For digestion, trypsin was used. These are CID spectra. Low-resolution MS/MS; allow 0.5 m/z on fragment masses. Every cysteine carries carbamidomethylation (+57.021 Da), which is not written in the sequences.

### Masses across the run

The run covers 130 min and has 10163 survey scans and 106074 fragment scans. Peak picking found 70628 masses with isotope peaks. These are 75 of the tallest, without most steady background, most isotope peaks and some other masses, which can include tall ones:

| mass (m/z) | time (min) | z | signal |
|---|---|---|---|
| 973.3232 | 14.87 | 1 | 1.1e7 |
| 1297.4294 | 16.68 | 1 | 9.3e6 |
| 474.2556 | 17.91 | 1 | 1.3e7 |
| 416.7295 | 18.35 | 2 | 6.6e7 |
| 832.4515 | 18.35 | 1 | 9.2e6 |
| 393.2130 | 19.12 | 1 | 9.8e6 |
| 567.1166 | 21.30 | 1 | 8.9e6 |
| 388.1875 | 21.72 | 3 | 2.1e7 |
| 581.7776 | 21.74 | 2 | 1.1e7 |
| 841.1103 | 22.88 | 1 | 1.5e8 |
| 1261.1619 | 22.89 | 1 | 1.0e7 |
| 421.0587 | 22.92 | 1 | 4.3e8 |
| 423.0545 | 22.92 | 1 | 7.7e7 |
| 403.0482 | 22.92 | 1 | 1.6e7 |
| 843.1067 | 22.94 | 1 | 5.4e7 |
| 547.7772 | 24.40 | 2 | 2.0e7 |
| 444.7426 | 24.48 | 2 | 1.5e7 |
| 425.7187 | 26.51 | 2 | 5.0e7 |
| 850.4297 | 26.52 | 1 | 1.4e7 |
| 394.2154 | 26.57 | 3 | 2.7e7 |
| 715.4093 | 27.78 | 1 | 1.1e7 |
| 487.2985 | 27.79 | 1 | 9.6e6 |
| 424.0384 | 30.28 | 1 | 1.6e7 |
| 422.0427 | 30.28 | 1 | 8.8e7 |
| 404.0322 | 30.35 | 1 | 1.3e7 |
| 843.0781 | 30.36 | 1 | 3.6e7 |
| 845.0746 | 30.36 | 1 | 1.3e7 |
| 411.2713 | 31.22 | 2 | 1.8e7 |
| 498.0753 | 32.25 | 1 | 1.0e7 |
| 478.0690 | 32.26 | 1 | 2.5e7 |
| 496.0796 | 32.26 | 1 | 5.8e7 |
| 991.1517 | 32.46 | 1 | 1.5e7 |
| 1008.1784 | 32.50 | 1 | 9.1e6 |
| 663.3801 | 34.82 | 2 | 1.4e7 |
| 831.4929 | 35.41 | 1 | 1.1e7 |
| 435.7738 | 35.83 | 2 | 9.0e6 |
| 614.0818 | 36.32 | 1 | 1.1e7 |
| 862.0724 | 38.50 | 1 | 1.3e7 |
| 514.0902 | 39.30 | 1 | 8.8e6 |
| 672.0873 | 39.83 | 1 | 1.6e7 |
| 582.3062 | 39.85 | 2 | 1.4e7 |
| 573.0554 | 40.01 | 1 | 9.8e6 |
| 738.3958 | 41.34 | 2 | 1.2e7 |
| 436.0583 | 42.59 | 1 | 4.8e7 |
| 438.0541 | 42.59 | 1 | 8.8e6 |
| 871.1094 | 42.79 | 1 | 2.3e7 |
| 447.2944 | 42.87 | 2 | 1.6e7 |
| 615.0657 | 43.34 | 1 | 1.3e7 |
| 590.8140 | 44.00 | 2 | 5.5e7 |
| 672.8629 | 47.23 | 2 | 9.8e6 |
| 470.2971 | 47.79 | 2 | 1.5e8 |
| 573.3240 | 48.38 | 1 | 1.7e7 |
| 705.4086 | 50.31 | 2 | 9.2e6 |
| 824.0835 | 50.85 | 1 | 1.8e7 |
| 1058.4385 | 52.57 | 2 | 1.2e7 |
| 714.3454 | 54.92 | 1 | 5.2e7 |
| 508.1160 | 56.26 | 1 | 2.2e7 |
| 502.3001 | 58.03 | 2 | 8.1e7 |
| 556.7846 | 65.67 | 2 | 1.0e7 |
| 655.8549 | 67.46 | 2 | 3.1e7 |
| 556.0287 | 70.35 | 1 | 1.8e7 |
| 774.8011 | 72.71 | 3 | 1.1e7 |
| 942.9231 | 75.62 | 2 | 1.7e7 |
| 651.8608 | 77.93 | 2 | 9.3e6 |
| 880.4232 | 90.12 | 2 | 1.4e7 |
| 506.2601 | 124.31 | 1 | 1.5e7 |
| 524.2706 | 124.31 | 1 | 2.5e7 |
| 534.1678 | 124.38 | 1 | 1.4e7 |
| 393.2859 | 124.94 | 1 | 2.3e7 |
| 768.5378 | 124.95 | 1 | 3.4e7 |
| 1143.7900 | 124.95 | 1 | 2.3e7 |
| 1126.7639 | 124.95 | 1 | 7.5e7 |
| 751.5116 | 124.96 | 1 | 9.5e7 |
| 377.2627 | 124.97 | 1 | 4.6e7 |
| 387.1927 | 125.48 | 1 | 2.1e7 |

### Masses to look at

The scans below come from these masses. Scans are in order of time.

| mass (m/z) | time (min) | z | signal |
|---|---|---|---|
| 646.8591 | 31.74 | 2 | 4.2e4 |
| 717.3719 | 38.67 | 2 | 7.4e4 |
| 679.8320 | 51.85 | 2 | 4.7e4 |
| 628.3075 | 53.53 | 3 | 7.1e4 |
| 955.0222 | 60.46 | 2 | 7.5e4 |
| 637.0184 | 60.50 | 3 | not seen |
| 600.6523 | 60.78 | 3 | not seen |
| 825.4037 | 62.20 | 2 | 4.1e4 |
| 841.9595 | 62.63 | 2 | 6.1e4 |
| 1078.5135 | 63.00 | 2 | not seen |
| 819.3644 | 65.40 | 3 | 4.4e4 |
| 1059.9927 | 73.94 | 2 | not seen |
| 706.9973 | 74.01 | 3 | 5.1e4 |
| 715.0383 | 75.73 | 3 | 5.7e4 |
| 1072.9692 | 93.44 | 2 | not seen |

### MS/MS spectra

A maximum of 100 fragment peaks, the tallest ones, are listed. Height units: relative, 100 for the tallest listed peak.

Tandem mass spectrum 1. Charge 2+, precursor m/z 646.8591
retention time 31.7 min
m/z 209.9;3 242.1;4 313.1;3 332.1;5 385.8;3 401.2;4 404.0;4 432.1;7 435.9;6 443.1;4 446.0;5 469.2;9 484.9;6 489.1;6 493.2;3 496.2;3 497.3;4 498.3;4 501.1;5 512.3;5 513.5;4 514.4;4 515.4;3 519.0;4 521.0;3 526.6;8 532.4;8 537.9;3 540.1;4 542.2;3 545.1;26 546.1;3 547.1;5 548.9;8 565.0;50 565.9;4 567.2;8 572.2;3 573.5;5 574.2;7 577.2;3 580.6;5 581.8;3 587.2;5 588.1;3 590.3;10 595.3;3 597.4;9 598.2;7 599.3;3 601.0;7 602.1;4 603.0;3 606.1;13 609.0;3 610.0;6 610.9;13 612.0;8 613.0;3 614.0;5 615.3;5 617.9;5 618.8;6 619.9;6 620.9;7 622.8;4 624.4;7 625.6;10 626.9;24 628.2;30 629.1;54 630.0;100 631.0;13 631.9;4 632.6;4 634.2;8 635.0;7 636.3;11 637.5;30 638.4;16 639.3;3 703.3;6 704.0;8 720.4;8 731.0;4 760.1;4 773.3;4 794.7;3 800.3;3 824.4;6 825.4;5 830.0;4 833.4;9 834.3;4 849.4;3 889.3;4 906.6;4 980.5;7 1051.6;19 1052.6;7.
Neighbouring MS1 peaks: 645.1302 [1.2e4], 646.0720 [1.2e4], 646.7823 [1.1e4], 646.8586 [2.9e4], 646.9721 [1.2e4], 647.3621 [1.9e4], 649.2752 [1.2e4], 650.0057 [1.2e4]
Best candidate: IQAFLNHPAGPK
How sure: confident
Peak identities:
b2	242.1
b3	313.1
b4-NH3	443.1
y5	469.2
y10++	526.6
b11-H2O++	565.0
y11++	590.3
y7-NH3	703.3
y7	720.4
b7	824.4
y8	833.4
y8 13C	834.3
y9	980.5
y10	1051.6
y10 13C	1052.6

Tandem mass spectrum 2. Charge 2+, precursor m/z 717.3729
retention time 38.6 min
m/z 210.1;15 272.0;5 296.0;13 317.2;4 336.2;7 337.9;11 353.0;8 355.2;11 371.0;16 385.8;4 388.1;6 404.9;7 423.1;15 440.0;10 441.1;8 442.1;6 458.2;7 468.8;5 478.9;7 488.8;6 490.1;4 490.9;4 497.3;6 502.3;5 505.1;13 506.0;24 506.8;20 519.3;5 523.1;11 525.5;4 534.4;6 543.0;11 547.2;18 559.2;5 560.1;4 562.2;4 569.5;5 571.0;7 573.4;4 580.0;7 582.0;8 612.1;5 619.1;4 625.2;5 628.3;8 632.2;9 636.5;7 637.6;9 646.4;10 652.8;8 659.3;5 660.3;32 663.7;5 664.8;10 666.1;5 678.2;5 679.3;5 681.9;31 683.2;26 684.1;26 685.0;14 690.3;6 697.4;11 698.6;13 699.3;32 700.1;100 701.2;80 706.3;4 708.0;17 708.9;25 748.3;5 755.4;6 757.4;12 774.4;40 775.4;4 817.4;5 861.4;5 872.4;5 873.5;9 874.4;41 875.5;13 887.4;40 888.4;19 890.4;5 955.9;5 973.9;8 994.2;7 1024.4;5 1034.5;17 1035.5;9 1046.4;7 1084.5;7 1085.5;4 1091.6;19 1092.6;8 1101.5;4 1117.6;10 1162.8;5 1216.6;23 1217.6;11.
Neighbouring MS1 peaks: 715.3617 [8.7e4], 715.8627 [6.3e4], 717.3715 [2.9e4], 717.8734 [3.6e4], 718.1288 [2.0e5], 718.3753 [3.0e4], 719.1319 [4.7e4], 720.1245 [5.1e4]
Best candidate: AAEAGFINSNAAVAK
How sure: confident
Peak identities:
y3	317.2
a6	519.3
b6	547.2
y6	573.4
y13++	646.4
y7	660.3
y14++	681.9
y8-NH3 or b8-NH3	757.4
y8	774.4
y8 13C	775.4
b9	861.4
y9	887.4
y9 13C	888.4
y10	1034.5
y10 13C	1035.5
b11	1046.4
y11	1091.6
y11 13C	1092.6
b12	1117.6
b13	1216.6
b13 13C	1217.6

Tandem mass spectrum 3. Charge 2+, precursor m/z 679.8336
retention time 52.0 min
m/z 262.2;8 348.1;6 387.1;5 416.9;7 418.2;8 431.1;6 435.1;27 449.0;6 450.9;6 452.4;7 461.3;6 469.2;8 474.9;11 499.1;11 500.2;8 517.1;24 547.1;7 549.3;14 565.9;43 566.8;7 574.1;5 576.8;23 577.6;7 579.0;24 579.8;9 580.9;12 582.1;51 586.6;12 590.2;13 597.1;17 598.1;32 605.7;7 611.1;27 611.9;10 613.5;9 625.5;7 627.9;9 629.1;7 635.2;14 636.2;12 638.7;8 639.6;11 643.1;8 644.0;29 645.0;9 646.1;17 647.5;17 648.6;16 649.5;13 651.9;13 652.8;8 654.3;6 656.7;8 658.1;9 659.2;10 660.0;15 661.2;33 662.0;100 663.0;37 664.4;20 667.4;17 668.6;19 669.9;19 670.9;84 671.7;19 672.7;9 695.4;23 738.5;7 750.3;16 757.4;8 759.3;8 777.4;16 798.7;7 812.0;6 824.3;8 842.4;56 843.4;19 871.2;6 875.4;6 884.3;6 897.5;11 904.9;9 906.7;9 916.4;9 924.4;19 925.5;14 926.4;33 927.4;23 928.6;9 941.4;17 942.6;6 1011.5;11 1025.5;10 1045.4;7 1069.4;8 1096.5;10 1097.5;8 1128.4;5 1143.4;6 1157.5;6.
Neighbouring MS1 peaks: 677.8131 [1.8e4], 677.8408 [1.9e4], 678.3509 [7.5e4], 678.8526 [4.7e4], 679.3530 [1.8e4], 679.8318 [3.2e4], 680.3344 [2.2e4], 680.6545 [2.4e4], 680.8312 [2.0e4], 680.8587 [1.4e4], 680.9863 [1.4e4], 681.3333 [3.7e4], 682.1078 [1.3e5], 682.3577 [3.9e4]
Best candidate: SDSQVFLFSNSK
How sure: confident
Peak identities:
a3	262.2
y3	348.1
y4	435.1
b5-H2O	499.1
b5	517.1
y10++	579.0
y5	582.1
b6	664.4
p-H2O++	670.9
y6	695.4
b7-H2O	759.3
b7	777.4
y7	842.4
y7 13C	843.4
b8	924.4
b8 13C	925.5
y8	941.4
y8 13C	942.6
b9	1011.5
y9	1069.4

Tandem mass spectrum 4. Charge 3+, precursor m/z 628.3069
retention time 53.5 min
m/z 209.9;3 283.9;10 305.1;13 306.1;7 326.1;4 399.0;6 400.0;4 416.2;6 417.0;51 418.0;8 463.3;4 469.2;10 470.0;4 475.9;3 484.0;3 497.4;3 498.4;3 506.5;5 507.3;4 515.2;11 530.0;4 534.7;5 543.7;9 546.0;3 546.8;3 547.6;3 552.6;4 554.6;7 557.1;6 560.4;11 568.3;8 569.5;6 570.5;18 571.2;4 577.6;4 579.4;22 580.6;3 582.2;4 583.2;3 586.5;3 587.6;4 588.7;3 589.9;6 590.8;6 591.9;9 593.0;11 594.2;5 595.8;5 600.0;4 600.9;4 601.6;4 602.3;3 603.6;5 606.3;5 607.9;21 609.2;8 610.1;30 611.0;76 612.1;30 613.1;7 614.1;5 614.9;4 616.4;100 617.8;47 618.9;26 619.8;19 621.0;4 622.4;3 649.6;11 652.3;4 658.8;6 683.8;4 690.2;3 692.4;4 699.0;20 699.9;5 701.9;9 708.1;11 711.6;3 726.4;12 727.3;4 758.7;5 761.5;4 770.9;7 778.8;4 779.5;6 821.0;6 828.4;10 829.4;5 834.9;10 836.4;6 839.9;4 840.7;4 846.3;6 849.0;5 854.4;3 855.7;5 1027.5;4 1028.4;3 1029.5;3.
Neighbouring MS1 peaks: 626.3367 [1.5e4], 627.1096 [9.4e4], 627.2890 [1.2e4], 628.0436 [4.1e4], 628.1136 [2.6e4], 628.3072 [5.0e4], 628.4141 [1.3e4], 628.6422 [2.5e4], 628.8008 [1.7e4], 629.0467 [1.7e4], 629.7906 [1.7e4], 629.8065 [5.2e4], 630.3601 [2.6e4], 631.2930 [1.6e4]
Best candidate: GEYIVDHNTGAGTVFFR
How sure: confident
Peak identities:
y2-NH3	305.1
b4	463.3
y3	469.2
y3 13C	470.0
b9++	515.2
b10++	543.7
y4	568.3
b11-H2O++	570.5
b11++	579.4
b12++	607.9
b14-H2O++	699.0
y13-H2O++	701.9
b14++	708.1
y6	726.4
y6 13C	727.3
y8	854.4
b9	1029.5

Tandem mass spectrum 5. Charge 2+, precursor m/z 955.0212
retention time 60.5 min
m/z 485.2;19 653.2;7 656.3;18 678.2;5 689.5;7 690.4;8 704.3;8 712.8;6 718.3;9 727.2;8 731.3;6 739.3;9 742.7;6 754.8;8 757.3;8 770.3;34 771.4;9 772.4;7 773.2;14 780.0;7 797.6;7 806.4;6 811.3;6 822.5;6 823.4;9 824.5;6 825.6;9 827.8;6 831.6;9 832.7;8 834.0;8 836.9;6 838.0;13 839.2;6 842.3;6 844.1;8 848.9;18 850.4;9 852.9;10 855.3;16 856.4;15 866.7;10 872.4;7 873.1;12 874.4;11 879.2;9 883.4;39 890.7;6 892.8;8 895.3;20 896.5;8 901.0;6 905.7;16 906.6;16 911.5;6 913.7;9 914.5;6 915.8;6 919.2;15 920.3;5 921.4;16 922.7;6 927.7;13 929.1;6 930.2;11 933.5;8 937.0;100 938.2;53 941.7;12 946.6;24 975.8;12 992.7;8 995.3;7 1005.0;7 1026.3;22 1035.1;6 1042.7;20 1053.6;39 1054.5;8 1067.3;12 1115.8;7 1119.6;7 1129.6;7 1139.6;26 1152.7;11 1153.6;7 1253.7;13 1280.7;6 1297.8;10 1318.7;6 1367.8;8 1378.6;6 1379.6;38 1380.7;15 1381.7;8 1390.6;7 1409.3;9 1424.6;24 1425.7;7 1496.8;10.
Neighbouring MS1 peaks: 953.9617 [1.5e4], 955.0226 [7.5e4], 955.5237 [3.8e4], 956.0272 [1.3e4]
Best candidate: LEGIESQVVALNGNPQLK
How sure: confident
Peak identities:
y4	485.2
y6	656.3
b7-H2O	739.3
b7	757.3
y7	770.3
y7 13C	771.4
y16++	834.0
b8	856.4
y8	883.4
y10	1053.6
y10 13C	1054.5
b11	1139.6
y11	1152.7
y11 13C	1153.6
b12	1253.7
y12	1280.7
y13	1367.8
b14	1424.6
b14 13C	1425.7
y14	1496.8

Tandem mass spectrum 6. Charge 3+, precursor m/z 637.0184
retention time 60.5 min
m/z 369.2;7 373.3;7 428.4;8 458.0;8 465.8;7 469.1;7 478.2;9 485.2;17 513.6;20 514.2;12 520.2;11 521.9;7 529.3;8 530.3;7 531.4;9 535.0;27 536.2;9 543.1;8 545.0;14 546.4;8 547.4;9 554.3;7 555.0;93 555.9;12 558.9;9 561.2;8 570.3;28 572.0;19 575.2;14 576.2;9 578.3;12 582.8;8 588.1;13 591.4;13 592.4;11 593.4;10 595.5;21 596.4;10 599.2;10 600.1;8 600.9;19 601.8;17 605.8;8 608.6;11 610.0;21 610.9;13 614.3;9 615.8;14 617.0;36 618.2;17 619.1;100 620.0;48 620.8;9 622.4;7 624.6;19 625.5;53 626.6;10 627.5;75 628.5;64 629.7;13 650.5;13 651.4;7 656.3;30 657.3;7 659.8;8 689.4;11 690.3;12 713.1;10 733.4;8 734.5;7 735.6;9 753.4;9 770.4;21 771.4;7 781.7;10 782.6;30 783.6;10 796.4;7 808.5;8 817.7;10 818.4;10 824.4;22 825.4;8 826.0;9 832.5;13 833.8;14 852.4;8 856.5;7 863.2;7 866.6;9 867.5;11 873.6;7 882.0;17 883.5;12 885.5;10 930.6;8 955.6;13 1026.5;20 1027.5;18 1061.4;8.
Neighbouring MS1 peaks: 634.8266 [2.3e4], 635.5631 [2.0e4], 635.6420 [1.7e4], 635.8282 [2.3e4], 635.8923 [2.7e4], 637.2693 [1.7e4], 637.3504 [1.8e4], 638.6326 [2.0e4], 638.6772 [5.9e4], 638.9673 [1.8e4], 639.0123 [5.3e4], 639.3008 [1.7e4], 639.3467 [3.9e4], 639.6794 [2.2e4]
Same neutral mass as scan 5, at another charge and at about the same time. Shared peaks include scan 5's b8, y4, y6, y7 and y8.
Best candidate: LEGIESQVVALNGNPQLK
How sure: fairly confident
Peak identities:
b9++ or y9++	478.2
y4	485.2
b11++	570.3
y5	599.2
b12++	627.5
y6	656.3
y6 13C	657.3
b14++	713.1
y7	770.4
y7 13C	771.4
b8	856.5
b17++	882.0
y8	883.5
b9	955.6
b10	1026.5

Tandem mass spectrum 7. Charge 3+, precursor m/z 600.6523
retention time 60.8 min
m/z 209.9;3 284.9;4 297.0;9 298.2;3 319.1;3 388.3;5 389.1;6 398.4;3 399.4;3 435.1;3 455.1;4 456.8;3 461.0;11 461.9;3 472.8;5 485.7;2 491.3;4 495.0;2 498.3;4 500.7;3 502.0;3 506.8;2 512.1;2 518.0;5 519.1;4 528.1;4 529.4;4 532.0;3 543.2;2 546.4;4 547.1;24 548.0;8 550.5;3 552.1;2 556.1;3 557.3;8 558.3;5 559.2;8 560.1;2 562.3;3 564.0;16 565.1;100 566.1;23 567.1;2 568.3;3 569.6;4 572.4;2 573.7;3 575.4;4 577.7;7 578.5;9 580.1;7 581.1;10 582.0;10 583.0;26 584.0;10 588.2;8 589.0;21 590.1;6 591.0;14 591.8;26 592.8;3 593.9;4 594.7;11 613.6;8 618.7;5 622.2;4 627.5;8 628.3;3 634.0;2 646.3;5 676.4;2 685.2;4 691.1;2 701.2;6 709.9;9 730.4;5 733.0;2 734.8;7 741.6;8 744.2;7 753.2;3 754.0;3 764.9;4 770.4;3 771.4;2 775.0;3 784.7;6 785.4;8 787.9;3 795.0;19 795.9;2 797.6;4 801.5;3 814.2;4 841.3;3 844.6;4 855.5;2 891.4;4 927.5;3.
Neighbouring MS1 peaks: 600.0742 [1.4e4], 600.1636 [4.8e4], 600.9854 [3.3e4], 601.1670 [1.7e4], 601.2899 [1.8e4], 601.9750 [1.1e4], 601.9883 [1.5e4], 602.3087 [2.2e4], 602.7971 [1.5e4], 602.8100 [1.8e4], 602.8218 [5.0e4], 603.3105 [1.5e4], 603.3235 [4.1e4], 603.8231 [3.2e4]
Best candidate: TRPAAIDALNMVDLSGR
How sure: fairly confident
Peak identities:
y5	547.1
y5 13C	548.0
p-H2O+++	594.7
b12++	627.5
y6	646.3

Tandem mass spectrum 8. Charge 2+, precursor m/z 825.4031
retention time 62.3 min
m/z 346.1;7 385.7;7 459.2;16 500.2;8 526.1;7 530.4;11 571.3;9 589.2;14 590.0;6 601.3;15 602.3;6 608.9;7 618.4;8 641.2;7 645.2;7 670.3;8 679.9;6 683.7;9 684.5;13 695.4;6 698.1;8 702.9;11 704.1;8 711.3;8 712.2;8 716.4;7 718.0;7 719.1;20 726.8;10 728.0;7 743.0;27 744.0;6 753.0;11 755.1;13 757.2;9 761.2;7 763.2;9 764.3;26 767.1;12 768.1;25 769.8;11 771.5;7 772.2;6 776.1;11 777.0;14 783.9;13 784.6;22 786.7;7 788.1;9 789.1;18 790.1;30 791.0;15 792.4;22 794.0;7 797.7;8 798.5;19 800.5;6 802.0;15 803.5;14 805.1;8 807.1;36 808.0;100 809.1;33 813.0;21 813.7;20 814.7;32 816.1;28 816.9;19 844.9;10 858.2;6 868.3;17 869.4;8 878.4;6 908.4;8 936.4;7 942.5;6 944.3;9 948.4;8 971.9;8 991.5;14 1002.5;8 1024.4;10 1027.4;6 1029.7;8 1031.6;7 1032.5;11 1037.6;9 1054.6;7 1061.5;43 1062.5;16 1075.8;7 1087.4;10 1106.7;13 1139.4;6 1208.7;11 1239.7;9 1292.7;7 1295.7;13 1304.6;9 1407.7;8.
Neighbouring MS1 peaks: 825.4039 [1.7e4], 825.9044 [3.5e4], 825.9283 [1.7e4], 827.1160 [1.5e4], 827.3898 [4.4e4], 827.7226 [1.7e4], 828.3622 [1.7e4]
Best candidate: EIDDADNLYAAIQAK
How sure: fairly confident
Peak identities:
y3	346.1
y4	459.2
b5-H2O	526.1
y5	530.4
y6	601.3
y6 13C	602.3
b6-H2O	641.2
y7	764.3
b8-H2O	868.3
b8-H2O 13C	869.4
y9	991.5
y10	1106.7
y12	1292.7
b12	1304.6
y13	1407.7

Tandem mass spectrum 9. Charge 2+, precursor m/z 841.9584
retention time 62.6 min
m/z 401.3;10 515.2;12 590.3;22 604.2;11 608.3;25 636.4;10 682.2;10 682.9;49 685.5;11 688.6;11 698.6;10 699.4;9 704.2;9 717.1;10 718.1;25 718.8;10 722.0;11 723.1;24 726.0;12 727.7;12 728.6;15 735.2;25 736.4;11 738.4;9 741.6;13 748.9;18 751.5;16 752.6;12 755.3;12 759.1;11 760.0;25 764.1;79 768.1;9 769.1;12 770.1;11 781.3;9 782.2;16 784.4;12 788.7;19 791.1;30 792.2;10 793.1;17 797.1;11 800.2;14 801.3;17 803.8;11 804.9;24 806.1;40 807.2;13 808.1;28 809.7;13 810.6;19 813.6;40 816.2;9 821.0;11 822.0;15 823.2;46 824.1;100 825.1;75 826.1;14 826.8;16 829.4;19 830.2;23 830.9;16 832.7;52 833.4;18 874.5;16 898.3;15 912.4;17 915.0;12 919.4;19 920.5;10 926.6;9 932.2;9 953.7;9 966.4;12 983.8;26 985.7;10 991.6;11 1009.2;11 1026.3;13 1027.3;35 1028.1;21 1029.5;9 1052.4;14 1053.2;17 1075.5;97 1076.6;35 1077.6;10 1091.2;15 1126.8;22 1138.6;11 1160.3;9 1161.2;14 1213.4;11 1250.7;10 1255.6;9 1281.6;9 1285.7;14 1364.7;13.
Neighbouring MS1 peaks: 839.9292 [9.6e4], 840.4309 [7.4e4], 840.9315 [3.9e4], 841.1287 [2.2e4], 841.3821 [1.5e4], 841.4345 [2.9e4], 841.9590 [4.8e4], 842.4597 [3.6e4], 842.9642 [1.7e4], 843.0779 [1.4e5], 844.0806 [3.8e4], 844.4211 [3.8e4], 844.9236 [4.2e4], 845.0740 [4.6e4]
Best candidate: GVGPSPIPVDQFTLQK
How sure: fairly confident
Peak identities:
b7-H2O	590.3
b7	608.3
y5	636.4
y14++ or y6	764.1
y15++	813.6
p-H2O++	832.7
b10	919.4
b10 13C	920.5
b11-H2O	1029.5
y9	1075.5
y9 13C	1076.6
y11	1285.7

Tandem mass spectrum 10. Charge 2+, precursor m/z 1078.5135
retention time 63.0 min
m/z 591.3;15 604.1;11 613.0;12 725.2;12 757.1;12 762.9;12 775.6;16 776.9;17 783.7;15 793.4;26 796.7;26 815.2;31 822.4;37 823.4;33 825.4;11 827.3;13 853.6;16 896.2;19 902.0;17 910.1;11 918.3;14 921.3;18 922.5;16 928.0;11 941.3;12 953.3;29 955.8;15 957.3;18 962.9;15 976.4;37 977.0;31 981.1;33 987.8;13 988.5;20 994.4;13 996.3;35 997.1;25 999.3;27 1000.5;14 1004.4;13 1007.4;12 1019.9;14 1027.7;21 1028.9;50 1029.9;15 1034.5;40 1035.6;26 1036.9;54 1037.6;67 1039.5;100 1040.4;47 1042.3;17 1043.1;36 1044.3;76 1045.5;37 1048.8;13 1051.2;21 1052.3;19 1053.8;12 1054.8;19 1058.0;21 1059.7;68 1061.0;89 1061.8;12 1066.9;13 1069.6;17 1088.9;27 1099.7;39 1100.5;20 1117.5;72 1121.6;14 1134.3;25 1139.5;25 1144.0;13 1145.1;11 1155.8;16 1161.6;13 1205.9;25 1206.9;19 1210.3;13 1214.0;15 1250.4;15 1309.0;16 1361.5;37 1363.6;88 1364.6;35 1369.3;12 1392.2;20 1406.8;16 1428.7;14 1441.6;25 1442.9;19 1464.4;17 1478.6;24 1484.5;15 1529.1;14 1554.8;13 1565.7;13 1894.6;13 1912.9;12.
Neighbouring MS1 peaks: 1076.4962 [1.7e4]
Best candidate: STLFAASDPQVPEYCETLK
How sure: fairly confident
Peak identities:
b6	591.3
b8	793.4
y16++	928.0
y8	1039.5
y8 13C	1040.4
p-H2O++	1069.6
b11	1117.5
y11	1363.6
y11 13C	1364.6
y12	1478.6
y13	1565.7

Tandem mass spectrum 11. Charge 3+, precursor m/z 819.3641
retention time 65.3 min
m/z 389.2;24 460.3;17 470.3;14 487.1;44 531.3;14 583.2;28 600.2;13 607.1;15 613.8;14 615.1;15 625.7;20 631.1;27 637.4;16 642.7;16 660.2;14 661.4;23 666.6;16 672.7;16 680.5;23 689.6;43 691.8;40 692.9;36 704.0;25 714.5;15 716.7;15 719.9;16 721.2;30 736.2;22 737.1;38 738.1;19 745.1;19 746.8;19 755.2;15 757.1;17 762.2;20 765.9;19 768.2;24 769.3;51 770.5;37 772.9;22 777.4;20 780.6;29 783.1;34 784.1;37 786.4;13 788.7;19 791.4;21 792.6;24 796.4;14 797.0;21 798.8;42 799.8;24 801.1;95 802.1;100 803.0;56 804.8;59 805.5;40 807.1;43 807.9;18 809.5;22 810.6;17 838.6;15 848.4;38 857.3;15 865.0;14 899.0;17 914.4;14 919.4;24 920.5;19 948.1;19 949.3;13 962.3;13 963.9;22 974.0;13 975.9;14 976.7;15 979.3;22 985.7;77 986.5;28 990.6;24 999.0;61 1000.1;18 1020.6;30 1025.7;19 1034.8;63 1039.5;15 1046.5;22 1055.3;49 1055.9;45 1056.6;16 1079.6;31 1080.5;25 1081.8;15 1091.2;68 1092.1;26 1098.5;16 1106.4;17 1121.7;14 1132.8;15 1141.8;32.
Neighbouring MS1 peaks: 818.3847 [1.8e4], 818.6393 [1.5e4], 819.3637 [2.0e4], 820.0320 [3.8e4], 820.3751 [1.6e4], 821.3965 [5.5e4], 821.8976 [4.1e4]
Best candidate: GFCHLYDGQEAVCAGMEAAITR
How sure: confident
Peak identities:
y3	389.2
y4	460.3
y5	531.3
y6	660.2
b12++	689.6
b13++	769.3
y7	791.4
b14++	804.8
y8	848.4
b16++	899.0
y9	919.4
b18++	999.0
b19++	1034.8
y19++	1046.5
y10	1079.6
y10 13C	1080.5
b20++	1091.2
b21++	1141.8

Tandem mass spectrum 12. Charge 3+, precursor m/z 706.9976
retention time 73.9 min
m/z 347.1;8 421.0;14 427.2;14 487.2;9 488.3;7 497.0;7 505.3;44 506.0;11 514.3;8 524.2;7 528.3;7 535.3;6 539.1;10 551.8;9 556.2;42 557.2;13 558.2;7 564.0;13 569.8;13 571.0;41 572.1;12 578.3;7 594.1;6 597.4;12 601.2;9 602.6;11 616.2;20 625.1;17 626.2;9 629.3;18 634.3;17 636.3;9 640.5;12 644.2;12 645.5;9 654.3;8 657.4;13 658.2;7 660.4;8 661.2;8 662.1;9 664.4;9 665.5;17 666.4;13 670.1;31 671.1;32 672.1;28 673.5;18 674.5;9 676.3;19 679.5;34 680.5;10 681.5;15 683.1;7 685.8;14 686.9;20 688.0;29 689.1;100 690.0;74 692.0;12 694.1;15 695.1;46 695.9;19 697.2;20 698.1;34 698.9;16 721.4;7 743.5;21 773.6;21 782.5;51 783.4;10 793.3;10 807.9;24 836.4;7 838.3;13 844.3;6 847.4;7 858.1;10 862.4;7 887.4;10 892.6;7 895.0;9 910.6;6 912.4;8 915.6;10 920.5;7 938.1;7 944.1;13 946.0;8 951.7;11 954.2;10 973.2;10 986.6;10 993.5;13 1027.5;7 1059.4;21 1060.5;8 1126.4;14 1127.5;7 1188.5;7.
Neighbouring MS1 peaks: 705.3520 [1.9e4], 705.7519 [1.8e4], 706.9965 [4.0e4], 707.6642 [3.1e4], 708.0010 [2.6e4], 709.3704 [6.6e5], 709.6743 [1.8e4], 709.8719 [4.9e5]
Best candidate: AQNIEPCTLVMDLEGTDGR
How sure: confident
Peak identities:
y3	347.1
b4	427.2
y5-H2O	487.2
y5	505.3
b9++	514.3
b5	556.2
b5 13C	557.2
b10++	564.0
b11++	629.3
y6	634.3
b6-NH3	636.3
b12++	686.9
b13++	743.5
y14++	782.5
b14++	807.9
b15++	836.4
y8	862.4
b18++	973.2
y9	993.5
b9	1027.5

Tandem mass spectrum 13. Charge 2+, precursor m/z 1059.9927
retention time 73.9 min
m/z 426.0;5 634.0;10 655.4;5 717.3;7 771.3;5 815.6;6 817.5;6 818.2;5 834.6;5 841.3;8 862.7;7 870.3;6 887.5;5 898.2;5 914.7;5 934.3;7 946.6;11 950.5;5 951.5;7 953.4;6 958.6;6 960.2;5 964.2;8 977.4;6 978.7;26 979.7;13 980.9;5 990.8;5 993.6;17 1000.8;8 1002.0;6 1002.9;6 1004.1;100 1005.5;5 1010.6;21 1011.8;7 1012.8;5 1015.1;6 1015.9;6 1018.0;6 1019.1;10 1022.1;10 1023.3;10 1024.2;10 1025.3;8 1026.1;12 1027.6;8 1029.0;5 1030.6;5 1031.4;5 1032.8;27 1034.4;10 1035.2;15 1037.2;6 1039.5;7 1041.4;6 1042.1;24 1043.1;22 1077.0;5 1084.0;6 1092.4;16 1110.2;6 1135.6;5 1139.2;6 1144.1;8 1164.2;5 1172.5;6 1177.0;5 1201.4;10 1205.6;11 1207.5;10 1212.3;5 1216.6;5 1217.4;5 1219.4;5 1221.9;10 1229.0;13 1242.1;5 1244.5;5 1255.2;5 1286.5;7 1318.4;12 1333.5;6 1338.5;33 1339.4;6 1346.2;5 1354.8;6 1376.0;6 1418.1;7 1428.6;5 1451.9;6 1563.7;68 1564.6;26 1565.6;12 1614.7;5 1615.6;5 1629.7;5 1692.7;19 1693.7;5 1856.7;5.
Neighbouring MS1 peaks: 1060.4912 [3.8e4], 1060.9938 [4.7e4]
Best candidate: AQNIEPCTLVMDLEGTDGR
How sure: confident
Peak identities:
y10	1092.4
y11	1205.6
y14	1563.7
y14 13C	1564.6
b14	1614.7
b14 13C	1615.6
y15	1692.7
y15 13C	1693.7

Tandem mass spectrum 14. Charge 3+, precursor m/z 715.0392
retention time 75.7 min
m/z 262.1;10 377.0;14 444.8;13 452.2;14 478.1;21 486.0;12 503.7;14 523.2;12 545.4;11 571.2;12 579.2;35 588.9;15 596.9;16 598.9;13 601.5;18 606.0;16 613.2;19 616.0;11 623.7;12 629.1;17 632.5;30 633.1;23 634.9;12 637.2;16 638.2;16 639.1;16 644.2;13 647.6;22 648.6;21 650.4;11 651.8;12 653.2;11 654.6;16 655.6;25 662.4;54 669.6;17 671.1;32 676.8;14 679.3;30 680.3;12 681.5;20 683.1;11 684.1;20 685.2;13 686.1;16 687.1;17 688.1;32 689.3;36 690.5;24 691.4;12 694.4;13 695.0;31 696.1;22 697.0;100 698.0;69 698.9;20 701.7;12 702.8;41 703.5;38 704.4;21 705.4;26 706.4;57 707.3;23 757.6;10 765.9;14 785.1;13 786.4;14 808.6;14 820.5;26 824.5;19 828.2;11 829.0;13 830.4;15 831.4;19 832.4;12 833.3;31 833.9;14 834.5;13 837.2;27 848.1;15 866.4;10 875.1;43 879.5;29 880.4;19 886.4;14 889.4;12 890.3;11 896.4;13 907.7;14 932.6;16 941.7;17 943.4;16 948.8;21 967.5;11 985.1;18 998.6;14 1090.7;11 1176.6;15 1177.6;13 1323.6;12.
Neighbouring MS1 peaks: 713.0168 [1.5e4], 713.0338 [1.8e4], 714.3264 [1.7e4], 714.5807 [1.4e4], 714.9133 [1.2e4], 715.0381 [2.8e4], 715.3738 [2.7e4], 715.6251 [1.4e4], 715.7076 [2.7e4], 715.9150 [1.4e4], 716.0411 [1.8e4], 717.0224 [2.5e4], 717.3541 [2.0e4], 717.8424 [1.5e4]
Best candidate: NPVLVENLPAEFIQTTDSR
How sure: fairly confident
Peak identities:
y2	262.1
y3	377.0
y4	478.1
y5	579.2
b11++	588.9
y11++	633.1
b12++	662.4
y12++	689.3
y7	820.5
b15++	833.3
b16-H2O++	875.1
b8	879.5
b8 13C	880.4
b17++	941.7
y8	967.5
b18++	985.1
b11	1176.6
b11 13C	1177.6
b12	1323.6

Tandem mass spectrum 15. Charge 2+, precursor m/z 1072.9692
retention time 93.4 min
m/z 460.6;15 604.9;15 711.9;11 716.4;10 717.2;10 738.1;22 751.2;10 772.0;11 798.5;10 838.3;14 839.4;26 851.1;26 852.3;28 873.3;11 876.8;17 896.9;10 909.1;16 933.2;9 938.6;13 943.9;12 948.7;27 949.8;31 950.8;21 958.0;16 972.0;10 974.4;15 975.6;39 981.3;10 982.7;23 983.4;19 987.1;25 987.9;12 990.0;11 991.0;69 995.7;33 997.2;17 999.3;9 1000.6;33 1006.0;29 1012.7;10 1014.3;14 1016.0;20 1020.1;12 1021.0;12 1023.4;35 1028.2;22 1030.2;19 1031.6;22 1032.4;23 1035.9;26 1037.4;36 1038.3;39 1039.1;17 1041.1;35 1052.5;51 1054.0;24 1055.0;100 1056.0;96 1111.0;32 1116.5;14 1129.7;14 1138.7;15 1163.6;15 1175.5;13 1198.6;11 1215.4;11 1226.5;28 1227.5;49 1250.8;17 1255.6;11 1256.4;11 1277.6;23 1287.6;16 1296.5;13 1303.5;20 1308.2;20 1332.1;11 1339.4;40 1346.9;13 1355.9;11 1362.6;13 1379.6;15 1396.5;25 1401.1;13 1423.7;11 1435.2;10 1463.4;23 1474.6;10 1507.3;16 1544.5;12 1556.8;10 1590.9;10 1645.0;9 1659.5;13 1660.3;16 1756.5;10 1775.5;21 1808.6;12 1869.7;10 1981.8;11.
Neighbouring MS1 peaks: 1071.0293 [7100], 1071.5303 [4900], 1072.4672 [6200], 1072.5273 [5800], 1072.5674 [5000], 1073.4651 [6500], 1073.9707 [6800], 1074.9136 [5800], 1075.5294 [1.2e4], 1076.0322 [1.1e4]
Best candidate: SGLIDDM(ox)GIEDMMMEALEK with an M+1 precursor
How sure: doubtful
Peak identities:
y7	851.1
y16++	943.9
y17++	1000.6
y10	1226.5
y11	1339.4
y12	1396.5
y16-NH3	1869.7
y17-H2O	1981.8

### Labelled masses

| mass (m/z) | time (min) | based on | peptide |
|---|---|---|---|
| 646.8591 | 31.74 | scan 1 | IQAFLNHPAGPK |
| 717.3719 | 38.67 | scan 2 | AAEAGFINSNAAVAK |
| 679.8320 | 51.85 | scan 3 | SDSQVFLFSNSK |
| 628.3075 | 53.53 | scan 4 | GEYIVDHNTGAGTVFFR |
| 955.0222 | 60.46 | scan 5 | LEGIESQVVALNGNPQLK |
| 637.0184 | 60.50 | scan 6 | LEGIESQVVALNGNPQLK |
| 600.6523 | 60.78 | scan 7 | TRPAAIDALNMVDLSGR |
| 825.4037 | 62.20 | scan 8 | EIDDADNLYAAIQAK |
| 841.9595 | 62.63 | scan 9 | GVGPSPIPVDQFTLQK |
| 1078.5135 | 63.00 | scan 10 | STLFAASDPQVPEYCETLK |
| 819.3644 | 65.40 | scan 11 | GFCHLYDGQEAVCAGMEAAITR |
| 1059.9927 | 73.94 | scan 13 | AQNIEPCTLVMDLEGTDGR |
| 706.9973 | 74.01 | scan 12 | AQNIEPCTLVMDLEGTDGR |
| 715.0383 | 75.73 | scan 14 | NPVLVENLPAEFIQTTDSR |
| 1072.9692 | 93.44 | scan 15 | SGLIDDM(ox)GIEDMMMEALEK with an M+1 precursor (only a guess) |